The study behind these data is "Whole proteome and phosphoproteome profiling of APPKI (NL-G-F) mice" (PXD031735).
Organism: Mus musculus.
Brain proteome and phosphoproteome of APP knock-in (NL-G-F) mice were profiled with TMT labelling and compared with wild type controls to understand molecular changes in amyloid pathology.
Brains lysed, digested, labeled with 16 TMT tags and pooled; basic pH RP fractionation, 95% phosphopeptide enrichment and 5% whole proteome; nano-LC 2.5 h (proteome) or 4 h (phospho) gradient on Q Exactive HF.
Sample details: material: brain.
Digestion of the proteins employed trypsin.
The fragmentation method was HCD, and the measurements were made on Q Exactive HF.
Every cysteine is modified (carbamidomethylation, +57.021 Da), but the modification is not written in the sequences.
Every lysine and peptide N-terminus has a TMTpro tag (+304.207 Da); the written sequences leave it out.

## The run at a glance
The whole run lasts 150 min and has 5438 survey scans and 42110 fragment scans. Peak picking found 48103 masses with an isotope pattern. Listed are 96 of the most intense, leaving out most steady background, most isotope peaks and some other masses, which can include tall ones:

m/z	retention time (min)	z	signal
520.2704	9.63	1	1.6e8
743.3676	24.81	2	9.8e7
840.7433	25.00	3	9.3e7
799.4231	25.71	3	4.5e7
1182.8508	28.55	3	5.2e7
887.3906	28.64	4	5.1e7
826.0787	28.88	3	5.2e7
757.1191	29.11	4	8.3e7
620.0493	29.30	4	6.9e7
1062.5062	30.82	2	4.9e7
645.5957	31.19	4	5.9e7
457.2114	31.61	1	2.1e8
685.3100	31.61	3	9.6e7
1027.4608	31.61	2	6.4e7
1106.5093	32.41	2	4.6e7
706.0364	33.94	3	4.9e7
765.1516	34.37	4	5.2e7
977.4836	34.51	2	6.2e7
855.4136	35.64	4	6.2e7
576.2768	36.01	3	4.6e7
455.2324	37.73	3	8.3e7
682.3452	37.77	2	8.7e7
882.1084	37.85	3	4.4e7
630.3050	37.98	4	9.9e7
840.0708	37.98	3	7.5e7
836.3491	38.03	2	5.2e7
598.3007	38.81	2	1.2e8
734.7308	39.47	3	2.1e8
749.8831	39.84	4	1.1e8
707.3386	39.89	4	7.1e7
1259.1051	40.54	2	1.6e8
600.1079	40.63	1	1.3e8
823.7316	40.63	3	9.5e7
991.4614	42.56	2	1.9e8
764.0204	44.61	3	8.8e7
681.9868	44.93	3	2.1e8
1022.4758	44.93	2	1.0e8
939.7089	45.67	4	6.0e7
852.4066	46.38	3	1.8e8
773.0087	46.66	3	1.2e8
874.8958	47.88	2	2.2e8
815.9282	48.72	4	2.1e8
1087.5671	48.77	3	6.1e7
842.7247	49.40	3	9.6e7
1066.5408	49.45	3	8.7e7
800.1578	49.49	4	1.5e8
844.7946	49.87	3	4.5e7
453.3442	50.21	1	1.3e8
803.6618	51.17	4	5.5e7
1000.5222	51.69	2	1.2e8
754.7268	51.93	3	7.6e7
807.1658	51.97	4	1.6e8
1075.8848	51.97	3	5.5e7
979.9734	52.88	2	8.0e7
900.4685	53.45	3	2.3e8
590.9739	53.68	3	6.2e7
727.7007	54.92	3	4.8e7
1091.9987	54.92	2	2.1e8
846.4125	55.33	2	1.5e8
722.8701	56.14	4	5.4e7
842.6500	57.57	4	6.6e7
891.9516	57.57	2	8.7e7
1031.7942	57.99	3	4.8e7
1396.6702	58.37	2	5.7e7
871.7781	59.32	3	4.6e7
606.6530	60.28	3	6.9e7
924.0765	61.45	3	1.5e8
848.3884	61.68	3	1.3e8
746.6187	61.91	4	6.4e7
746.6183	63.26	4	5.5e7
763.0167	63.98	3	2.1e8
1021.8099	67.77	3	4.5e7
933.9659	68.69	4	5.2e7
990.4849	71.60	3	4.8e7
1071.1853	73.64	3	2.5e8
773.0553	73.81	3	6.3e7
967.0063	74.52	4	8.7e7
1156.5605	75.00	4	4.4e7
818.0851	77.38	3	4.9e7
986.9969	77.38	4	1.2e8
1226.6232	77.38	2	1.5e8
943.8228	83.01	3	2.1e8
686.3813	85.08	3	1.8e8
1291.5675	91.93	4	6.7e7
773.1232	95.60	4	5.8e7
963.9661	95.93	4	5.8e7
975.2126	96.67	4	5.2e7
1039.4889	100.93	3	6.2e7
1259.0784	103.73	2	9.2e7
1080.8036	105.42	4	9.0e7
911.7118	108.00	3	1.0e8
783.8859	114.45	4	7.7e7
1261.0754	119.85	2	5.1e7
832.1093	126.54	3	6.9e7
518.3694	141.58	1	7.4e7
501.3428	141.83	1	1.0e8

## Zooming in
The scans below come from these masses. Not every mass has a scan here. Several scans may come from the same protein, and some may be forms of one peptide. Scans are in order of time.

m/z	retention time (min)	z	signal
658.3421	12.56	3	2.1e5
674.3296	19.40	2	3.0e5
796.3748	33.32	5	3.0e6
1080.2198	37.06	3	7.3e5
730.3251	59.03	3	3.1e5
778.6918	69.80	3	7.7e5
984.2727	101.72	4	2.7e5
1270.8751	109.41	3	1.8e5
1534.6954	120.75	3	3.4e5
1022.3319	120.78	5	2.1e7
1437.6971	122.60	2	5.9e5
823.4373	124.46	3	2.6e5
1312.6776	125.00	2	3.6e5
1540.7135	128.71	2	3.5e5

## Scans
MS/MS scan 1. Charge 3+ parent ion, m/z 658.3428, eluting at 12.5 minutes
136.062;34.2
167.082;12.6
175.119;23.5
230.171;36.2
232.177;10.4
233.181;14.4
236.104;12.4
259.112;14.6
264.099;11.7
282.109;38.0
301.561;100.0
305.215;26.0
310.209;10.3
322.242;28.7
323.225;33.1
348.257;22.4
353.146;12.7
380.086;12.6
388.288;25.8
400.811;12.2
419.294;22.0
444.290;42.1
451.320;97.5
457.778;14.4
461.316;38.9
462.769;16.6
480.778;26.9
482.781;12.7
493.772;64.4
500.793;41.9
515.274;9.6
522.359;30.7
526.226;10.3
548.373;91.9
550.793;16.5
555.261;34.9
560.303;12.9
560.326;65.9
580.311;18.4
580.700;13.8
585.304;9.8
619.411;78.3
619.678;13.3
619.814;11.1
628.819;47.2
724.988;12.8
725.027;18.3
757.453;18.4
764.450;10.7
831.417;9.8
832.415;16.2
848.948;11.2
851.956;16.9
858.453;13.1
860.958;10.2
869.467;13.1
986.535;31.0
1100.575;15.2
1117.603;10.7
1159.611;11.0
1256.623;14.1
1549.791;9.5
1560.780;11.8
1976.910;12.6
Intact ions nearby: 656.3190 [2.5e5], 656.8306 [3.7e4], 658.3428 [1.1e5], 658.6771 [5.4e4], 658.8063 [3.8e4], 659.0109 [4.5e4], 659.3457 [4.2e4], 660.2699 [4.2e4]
Likeliest peptide: RPGQQDNS(ph)SPAK (55%); RPGQQDNSS(ph)PAK (45%)
Same sequence; the site is what is uncertain.
Peak annotations under the best match: y1 at 451.320; y2 at 522.359; y3 at 619.411; y3++ at 310.209; b1 at 461.316; b6 at 986.535; b6++ at 493.772; b7 at 1100.575; b7++ at 550.793; b8-H3PO4++ at 585.304; b9-H3PO4 at 1256.623; b9-H3PO4++ at 628.819; internal PGQQD at 526.226; intact tag at 305.215

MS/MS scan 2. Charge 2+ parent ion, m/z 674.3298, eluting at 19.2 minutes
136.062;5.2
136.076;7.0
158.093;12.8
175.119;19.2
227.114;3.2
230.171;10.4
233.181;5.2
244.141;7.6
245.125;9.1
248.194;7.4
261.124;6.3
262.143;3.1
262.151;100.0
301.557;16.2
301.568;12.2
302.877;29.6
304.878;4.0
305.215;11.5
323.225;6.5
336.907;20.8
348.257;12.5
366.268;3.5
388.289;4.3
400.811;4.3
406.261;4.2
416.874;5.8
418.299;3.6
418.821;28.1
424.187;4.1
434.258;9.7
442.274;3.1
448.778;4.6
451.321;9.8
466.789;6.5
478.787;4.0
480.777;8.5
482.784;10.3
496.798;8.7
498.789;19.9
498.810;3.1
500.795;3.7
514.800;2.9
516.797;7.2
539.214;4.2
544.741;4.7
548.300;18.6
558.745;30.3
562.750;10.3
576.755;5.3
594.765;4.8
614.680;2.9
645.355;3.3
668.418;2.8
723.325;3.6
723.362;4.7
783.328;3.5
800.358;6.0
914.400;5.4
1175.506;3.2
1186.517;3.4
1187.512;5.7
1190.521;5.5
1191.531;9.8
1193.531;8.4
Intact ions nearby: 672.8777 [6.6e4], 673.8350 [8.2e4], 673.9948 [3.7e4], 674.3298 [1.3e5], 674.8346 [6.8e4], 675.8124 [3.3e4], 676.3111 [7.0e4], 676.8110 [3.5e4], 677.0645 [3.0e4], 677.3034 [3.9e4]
Likeliest peptide: ENPYYDSR (65%)
Peak annotations: y1 at 175.119; y2 at 262.151; y6 at 800.358; y7 at 914.400; b1 at 434.258; b2 at 548.300; b3 at 645.355; y1-NH3 at 158.093; y2-H2O at 244.141; y2-NH3 at 245.125; y6-NH3 at 783.328; a1 at 406.261; internal PYY at 424.187; internal PYYD at 539.214; Imm-Y at 136.076; intact tag at 305.215

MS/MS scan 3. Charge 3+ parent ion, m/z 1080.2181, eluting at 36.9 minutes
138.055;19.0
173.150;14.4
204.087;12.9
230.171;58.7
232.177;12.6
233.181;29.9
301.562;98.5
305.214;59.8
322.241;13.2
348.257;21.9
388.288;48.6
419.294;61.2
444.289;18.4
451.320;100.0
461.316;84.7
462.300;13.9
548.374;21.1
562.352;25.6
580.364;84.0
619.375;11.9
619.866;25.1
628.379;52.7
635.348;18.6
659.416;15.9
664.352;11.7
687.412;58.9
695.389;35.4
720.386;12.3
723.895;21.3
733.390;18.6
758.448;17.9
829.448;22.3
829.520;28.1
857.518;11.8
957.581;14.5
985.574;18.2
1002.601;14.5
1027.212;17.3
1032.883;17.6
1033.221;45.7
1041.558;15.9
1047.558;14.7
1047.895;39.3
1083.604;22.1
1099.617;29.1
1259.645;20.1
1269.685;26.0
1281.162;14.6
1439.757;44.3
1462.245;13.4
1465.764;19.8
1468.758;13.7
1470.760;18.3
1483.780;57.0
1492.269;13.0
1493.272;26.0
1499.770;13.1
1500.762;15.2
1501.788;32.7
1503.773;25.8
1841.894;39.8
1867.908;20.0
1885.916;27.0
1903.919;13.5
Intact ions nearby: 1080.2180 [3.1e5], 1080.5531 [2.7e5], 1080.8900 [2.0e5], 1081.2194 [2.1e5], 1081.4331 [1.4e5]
Likeliest peptide: RPEAVQNTS(ph)VDASEDQKDEK (85%); RPEAVQNT(ph)SVDASEDQKDEK (10%)
Same sequence; the site is what is uncertain.
Peak annotations under the best match: y1 at 451.320; y2 at 580.364; y3 at 695.389; y5++ at 628.379; y9++ at 829.448; b1 at 461.316; b3 at 687.412; b4 at 758.448; b5 at 857.518; b6 at 985.574; b7 at 1099.617; y2-H2O at 562.352; y5-H2O++ at 619.375; y5-NH3++ at 619.866; b9-H3PO4 at 1269.685; b9-H3PO4++ at 635.348; b11-H3PO4 at 1483.780; b15-H3PO4 at 1885.916; b18-H3PO4++ at 1281.162; a3 at 659.416; a5 at 829.520; a6 at 957.581; p-H3PO4+++ at 1047.558; intact tag at 305.214; p-H3PO4+++ isotope at 1047.895

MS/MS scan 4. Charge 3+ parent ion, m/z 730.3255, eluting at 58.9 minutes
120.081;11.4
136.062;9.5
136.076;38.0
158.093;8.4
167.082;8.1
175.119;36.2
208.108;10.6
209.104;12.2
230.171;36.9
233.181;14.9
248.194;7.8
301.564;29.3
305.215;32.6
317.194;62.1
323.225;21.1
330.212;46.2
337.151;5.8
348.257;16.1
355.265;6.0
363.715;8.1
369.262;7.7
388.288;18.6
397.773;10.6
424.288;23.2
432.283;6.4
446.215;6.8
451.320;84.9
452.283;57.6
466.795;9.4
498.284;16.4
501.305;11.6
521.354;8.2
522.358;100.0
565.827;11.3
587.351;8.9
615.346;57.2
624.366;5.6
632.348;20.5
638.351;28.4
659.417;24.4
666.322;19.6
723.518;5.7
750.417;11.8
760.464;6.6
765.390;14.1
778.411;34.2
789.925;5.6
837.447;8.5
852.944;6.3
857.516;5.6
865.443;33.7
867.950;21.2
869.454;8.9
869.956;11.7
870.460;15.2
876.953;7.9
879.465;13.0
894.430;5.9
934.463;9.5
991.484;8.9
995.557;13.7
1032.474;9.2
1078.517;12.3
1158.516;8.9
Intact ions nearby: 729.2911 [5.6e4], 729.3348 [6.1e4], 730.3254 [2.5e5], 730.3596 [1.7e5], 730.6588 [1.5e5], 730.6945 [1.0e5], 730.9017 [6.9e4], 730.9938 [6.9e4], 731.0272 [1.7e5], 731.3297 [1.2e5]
Likeliest peptide: KGS(ph)S(ph)S(ph)EVFSDAAR (90%)
Peak annotations: y1 at 175.119; y3 at 317.194; y6 at 666.322; y7 at 765.390; y8 at 894.430; b1++ at 369.262; b2++ at 397.773; y1-NH3 at 158.093; b3-H3PO4++ at 432.283; Imm-F at 120.081; intact tag at 305.215

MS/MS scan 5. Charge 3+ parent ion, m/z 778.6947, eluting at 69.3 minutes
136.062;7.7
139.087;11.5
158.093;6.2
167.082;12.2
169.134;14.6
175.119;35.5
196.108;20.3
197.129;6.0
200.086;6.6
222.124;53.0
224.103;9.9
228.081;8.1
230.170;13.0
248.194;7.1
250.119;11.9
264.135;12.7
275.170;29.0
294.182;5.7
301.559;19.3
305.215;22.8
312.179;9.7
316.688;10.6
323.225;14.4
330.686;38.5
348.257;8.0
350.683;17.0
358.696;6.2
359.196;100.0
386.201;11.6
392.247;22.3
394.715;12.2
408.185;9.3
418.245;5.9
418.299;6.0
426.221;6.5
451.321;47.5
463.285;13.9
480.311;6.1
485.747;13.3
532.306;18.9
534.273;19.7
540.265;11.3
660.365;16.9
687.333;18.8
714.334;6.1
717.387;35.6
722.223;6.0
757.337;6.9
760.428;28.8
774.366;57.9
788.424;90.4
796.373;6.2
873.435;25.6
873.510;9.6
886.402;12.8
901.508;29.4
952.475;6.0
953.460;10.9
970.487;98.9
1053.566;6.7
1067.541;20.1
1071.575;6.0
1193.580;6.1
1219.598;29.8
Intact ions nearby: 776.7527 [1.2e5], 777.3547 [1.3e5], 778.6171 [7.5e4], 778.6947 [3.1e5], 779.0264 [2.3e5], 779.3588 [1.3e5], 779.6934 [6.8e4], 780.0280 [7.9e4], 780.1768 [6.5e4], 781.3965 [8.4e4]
Likeliest peptide: SAS(ph)QGALTS(ph)PPVSFNNHR (95%); SAS(ph)QGALT(ph)SPPVSFNNHR (5%)
Same sequence; the site is what is uncertain.
Peak annotations under the best match: y1 at 175.119; y2 at 312.179; y3 at 426.221; y4 at 540.265; y5 at 687.333; y6 at 774.366; y7 at 873.435; y8 at 970.487; y8++ at 485.747; y9 at 1067.541; y9++ at 534.273; b1 at 392.247; b2 at 463.285; b6 at 886.402; y1-NH3 at 158.093; y6-NH3 at 757.337; y8-H2O at 952.475; y8-NH3 at 953.460; b3-H3PO4 at 532.306; b4-H3PO4 at 660.365; b5-H3PO4 at 717.387; b6-H3PO4 at 788.424; b7-H3PO4 at 901.508; internal PV-CO at 169.134; internal PV at 197.129; internal PPV at 294.182; intact tag at 305.215

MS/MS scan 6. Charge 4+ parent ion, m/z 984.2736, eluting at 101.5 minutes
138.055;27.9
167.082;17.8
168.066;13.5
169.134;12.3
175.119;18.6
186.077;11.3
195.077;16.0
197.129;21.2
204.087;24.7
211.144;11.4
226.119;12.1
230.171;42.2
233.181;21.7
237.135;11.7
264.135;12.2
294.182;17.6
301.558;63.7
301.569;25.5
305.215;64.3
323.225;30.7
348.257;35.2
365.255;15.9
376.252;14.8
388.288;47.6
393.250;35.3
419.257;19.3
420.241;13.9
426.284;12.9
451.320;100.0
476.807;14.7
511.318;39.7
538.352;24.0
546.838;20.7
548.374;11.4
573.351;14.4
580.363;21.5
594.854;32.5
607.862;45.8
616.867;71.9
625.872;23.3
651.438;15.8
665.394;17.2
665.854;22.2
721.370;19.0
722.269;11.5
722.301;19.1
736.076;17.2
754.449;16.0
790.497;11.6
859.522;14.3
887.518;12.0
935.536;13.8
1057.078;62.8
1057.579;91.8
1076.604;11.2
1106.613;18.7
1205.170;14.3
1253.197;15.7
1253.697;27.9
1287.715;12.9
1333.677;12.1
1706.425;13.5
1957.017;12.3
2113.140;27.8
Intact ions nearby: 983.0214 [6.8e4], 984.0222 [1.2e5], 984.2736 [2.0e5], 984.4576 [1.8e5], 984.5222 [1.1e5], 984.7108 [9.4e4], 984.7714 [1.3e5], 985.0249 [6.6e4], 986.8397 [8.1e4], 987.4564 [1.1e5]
Likeliest peptide: NKTS(ph)AAS(ph)PPVVPSAEQPRPIVEEELSK at M+1 (95%)
Peak annotations: y1 at 451.320; y2 at 538.352; y3 at 651.438; y16 at 2113.140; y16++ at 1057.078; y17++ at 1106.613; y20++ at 1253.197; b1 at 419.257; b2++ at 426.284; b3++ at 476.807; y21-H3PO4++ at 1287.715; b4-H3PO4++ at 511.318; b5-H3PO4++ at 546.838; b7-H3PO4++ at 665.854; b19-NH3++ at 1333.677; internal PPV at 294.182; internal PPVV at 393.250; intact tag at 305.215; y16++ isotope at 1057.579; y20++ isotope at 1253.697

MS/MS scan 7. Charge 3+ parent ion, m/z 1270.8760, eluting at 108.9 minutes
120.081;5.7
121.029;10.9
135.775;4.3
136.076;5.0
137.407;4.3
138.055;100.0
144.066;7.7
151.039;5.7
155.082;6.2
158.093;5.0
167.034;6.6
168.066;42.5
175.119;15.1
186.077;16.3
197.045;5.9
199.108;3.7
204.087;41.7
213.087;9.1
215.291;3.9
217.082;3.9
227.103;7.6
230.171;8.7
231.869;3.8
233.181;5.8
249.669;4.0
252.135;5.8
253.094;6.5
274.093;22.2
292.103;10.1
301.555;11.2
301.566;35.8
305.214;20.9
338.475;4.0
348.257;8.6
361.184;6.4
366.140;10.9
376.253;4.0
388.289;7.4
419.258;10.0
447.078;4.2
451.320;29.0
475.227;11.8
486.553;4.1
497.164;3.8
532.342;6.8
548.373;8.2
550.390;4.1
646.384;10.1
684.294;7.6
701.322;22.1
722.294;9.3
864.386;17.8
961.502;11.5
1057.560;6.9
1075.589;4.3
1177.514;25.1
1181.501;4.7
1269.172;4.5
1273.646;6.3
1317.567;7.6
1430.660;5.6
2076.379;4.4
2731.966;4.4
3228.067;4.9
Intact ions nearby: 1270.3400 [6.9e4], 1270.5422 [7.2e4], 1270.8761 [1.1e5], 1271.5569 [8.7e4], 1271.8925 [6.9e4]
Likeliest peptide: NLNNSNLFS(ph)PVNHDSEDLAS(ph)PSEYPENGER at M+1 (75%); NLNNSNLFSPVNHDS(ph)EDLAS(ph)PSEYPENGER at M+1 (10%)
Same sequence; the site is what is uncertain.
Peak annotations under the best match: y1 at 175.119; y3 at 361.184; y4 at 475.227; y6 at 701.322; y7 at 864.386; y10 at 1177.514; b1 at 419.258; b2 at 532.342; b3 at 646.384; b6 at 961.502; y1-NH3 at 158.093; y6-NH3 at 684.294; y12-H3PO4 at 1317.567; y13-H3PO4 at 1430.660; b7-NH3 at 1057.560; Imm-F at 120.081; Imm-Y at 136.076; intact tag at 305.214

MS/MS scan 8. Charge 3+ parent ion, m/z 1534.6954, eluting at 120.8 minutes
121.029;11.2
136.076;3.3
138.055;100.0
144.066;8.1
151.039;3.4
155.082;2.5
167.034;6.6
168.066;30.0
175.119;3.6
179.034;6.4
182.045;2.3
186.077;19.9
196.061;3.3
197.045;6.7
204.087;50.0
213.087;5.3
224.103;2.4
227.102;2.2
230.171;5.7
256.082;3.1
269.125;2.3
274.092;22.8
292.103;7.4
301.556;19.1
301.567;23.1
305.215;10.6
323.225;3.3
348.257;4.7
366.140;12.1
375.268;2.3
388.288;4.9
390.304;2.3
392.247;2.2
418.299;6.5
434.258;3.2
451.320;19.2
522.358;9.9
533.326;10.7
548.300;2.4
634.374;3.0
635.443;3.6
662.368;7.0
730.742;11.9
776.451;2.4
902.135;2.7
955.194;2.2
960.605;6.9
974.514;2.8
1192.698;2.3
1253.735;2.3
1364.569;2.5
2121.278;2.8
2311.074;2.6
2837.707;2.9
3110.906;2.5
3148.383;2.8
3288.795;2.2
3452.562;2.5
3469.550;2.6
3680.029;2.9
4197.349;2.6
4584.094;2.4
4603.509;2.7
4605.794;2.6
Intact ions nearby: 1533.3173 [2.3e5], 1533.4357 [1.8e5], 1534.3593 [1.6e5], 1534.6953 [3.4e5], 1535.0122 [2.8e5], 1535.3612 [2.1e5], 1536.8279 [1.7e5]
Likeliest peptide: IDEPNTPY(ph)HNM(ox)IGDDEDAYSDSEGNEVMTPDILAK at M+2 (40%); IDEPNTPYHNM(ox)IGDDEDAYSDS(ph)EGNEVMTPDILAK at M+2 (15%); IDEPNTPYHNM(ox)IGDDEDAYS(ph)DSEGNEVMTPDILAK at M+2 (15%); IDEPNTPYHNM(ox)IGDDEDAY(ph)SDSEGNEVMTPDILAK at M+2 (10%)
Same sequence; the site is what is uncertain.
Peak annotations under the best match: y1 at 451.320; y2 at 522.358; y3 at 635.443; y6 at 960.605; y8 at 1192.698; b1 at 418.299; b2 at 533.326; b3 at 662.368; b6 at 974.514; a1 at 390.304; a3 at 634.374; Imm-Y at 136.076; intact tag at 305.215

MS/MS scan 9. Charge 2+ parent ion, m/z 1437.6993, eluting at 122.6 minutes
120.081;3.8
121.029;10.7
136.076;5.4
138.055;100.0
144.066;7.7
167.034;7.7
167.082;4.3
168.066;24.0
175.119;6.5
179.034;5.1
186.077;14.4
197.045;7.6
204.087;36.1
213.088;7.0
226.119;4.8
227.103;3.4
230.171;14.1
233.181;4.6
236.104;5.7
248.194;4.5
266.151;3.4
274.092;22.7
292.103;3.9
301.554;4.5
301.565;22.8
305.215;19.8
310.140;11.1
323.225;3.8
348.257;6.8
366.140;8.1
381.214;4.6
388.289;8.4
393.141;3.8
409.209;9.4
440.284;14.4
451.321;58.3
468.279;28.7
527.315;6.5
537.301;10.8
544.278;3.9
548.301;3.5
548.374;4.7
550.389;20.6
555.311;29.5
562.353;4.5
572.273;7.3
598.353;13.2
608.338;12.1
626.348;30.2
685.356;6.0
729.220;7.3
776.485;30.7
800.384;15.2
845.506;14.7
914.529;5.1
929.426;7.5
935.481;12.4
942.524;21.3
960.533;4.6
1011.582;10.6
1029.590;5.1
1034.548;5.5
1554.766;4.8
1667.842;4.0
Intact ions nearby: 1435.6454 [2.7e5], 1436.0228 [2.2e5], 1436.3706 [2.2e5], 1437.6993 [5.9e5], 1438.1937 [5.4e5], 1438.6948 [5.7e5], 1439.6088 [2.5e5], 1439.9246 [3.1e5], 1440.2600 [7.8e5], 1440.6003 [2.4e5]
Likeliest peptide: YSAPPDVYLDEIPS(ph)S(ph)PEVK (75%); YSAPPDVY(ph)LDEIPSS(ph)PEVK (20%)
Same sequence; the site is what is uncertain.
Peak annotations under the best match: y1 at 451.321; y2 at 550.389; y4 at 776.485; b1 at 468.279; b2 at 555.311; b3 at 626.348; b6 at 935.481; b7 at 1034.548; b11 at 1554.766; b12 at 1667.842; y5-H3PO4 at 845.506; b2-H2O at 537.301; b3-H2O at 608.338; a1 at 440.284; a2 at 527.315; a3 at 598.353; internal APP at 266.151; internal PPD at 310.140; internal PPDV at 409.209; internal PPDVY at 572.273; internal PPDVYL at 685.356; Imm-Y at 136.076; intact tag at 305.215

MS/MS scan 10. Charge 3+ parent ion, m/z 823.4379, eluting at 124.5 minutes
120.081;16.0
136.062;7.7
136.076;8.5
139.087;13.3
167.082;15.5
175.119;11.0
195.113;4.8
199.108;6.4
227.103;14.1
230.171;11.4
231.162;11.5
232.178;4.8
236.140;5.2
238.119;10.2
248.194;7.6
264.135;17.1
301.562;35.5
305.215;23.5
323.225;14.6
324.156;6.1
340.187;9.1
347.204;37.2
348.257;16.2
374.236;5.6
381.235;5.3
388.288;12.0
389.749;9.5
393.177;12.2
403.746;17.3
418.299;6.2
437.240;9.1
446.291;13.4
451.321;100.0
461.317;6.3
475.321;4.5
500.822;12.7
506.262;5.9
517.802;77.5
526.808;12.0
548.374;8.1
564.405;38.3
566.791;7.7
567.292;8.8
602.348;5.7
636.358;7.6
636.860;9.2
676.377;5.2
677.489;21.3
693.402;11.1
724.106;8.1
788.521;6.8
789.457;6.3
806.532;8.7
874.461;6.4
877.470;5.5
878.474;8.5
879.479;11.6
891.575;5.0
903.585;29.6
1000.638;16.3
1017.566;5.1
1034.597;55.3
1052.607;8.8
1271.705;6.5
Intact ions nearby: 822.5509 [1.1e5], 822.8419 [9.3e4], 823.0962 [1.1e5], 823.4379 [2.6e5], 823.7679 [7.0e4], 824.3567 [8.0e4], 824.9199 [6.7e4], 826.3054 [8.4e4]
Likeliest peptide: RYS(ph)LIDPAS(ph)PPELLK at M+1 (99%)
Peak annotations: y1 at 451.321; y2 at 564.405; y3 at 677.489; y4 at 806.532; y5 at 903.585; y6 at 1000.638; y6++ at 500.822; b1 at 461.317; b1++ at 231.162; b6++ at 566.791; y4-H2O at 788.521; b3-H3PO4 at 693.402; b3-H3PO4++ at 347.204; b4-H3PO4++ at 403.746; b6-H3PO4 at 1034.597; b6-H3PO4++ at 517.802; internal PP at 195.113; internal PE-CO at 199.108; internal PE at 227.103; internal PPE at 324.156; internal PEL at 340.187; internal PPEL at 437.240; Imm-Y at 136.076; intact tag at 305.215; b6++ isotope at 567.292

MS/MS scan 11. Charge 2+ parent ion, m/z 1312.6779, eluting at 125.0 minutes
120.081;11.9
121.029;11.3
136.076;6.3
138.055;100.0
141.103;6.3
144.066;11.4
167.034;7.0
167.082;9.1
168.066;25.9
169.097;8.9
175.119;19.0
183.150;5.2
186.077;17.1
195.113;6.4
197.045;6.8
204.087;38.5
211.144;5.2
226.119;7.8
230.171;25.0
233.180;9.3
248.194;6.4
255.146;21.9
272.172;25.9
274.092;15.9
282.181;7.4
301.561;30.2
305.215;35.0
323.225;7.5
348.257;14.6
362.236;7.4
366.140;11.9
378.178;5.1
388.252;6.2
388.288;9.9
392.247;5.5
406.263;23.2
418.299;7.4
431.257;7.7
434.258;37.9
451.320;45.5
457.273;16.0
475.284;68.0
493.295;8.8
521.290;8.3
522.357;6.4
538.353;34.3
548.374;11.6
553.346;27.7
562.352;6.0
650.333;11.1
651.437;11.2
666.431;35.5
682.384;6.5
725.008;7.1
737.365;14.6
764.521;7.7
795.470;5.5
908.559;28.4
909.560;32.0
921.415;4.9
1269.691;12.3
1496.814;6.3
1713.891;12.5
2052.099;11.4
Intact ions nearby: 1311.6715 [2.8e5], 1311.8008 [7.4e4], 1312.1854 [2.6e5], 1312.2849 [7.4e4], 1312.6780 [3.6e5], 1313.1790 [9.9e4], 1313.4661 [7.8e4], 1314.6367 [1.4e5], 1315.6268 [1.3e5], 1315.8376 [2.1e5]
Likeliest peptide: TSPQLS(ph)ENLGTSDLELPAIPR at M+2 (45%); TS(ph)PQLSENLGTSDLELPAIPR at M+2 (30%); TSPQLSENLGT(ph)SDLELPAIPR at M+2 (5%)
Same sequence; the site is what is uncertain.
Peak annotations under the best match: y1 at 175.119; y2 at 272.172; y5 at 553.346; y6 at 666.431; y7 at 795.470; y8 at 908.559; b1 at 406.263; b2 at 493.295; y2-NH3 at 255.146; y13-H2O++ at 682.384; b2-H2O at 475.284; a3 at 562.352; internal LPA at 282.181; intact tag at 305.215; y8 isotope at 909.560

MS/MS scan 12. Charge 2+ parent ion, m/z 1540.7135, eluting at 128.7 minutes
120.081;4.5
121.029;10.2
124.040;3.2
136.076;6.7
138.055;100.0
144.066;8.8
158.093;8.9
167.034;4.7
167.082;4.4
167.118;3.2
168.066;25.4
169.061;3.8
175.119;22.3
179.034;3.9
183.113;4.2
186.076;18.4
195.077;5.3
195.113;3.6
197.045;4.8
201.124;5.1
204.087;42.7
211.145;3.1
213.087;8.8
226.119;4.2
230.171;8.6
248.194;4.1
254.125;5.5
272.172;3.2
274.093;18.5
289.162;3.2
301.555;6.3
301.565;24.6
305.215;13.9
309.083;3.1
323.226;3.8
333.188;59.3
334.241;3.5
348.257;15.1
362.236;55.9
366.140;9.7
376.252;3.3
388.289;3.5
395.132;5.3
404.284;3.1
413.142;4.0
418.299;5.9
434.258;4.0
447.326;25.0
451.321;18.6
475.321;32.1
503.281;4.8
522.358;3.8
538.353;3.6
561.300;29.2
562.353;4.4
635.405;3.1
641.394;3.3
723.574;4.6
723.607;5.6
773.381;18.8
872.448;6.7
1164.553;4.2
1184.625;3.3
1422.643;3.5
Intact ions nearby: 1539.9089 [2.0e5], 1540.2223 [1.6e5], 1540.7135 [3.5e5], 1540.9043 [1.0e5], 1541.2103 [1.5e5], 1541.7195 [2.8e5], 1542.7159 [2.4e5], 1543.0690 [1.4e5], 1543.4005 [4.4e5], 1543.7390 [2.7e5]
Likeliest peptide: GLPS(ph)NNSLDFLDEEYEVPDLDGTR at M+1 (55%); GLPSNNS(ph)LDFLDEEYEVPDLDGTR at M+1 (35%)
Same sequence; the site is what is uncertain.
Peak annotations under the best match: y1 at 175.119; y3 at 333.188; y5 at 561.300; y7 at 773.381; y8 at 872.448; y10 at 1164.553; y12 at 1422.643; b1 at 362.236; b2 at 475.321; y1-NH3 at 158.093; b4-H3PO4 at 641.394; b9-H3PO4 at 1184.625; a1 at 334.241; a2 at 447.326; Imm-F at 120.081; Imm-Y at 136.076; intact tag at 305.215

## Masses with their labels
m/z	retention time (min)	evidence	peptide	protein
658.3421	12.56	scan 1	RPGQQDNS(ph)SPAK (site uncertain)	Wnk2
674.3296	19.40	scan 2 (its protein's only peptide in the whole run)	ENPYYDSR (uncertain)	Cltc, if the peptide is right (rests on one peptide)
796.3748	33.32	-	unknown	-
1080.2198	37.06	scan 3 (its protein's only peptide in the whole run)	RPEAVQNTS(ph)VDASEDQKDEK (site uncertain)	Pde2a (rests on one peptide)
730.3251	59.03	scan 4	KGS(ph)S(ph)S(ph)EVFSDAAR	Arhgap21
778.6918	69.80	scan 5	SAS(ph)QGALTS(ph)PPVSFNNHR (site uncertain)	Arhgap21
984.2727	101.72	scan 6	NKTS(ph)AAS(ph)PPVVPSAEQPRPIVEEELSK at M+1	Ppp1r2
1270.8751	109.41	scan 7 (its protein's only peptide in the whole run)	NLNNSNLFS(ph)PVNHDSEDLAS(ph)PSEYPENGER at M+1 (site uncertain)	Nup98 (rests on one peptide)
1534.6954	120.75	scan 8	IDEPNTPY(ph)HNM(ox)IGDDEDAYSDSEGNEVMTPDILAK at M+2 (only a guess)	Ppp1r2, if the peptide is right
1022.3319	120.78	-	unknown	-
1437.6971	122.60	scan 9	YSAPPDVYLDEIPS(ph)S(ph)PEVK (site uncertain)	Wnk2
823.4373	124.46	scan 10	RYS(ph)LIDPAS(ph)PPELLK at M+1	Clip2
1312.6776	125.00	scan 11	TSPQLS(ph)ENLGTSDLELPAIPR at M+2 (site uncertain)	Arhgap21
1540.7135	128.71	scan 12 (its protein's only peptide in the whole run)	GLPS(ph)NNSLDFLDEEYEVPDLDGTR at M+1 (site uncertain)	Pde2a (rests on one peptide)

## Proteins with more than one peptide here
- Scans 1 and 9: 2 peptides of Serine/threonine-protein kinase WNK2 (Wnk2, Q3UH66). These scans cover residues 1677-1688 and 1712-1730 of its 2149 residues.
- Scans 3 and 12: 2 peptides of cGMP-dependent 3',5'-cyclic phosphodiesterase (Pde2a, Q922S4). These scans cover residues 196-215 and 905-928 of its 939 residues.
- Scans 4, 5 and 11: 3 peptides of Rho GTPase-activating protein 21 (Arhgap21, Q6DFV3). These scans cover residues 470-487, 686-706 and 916-928 of its 1945 residues.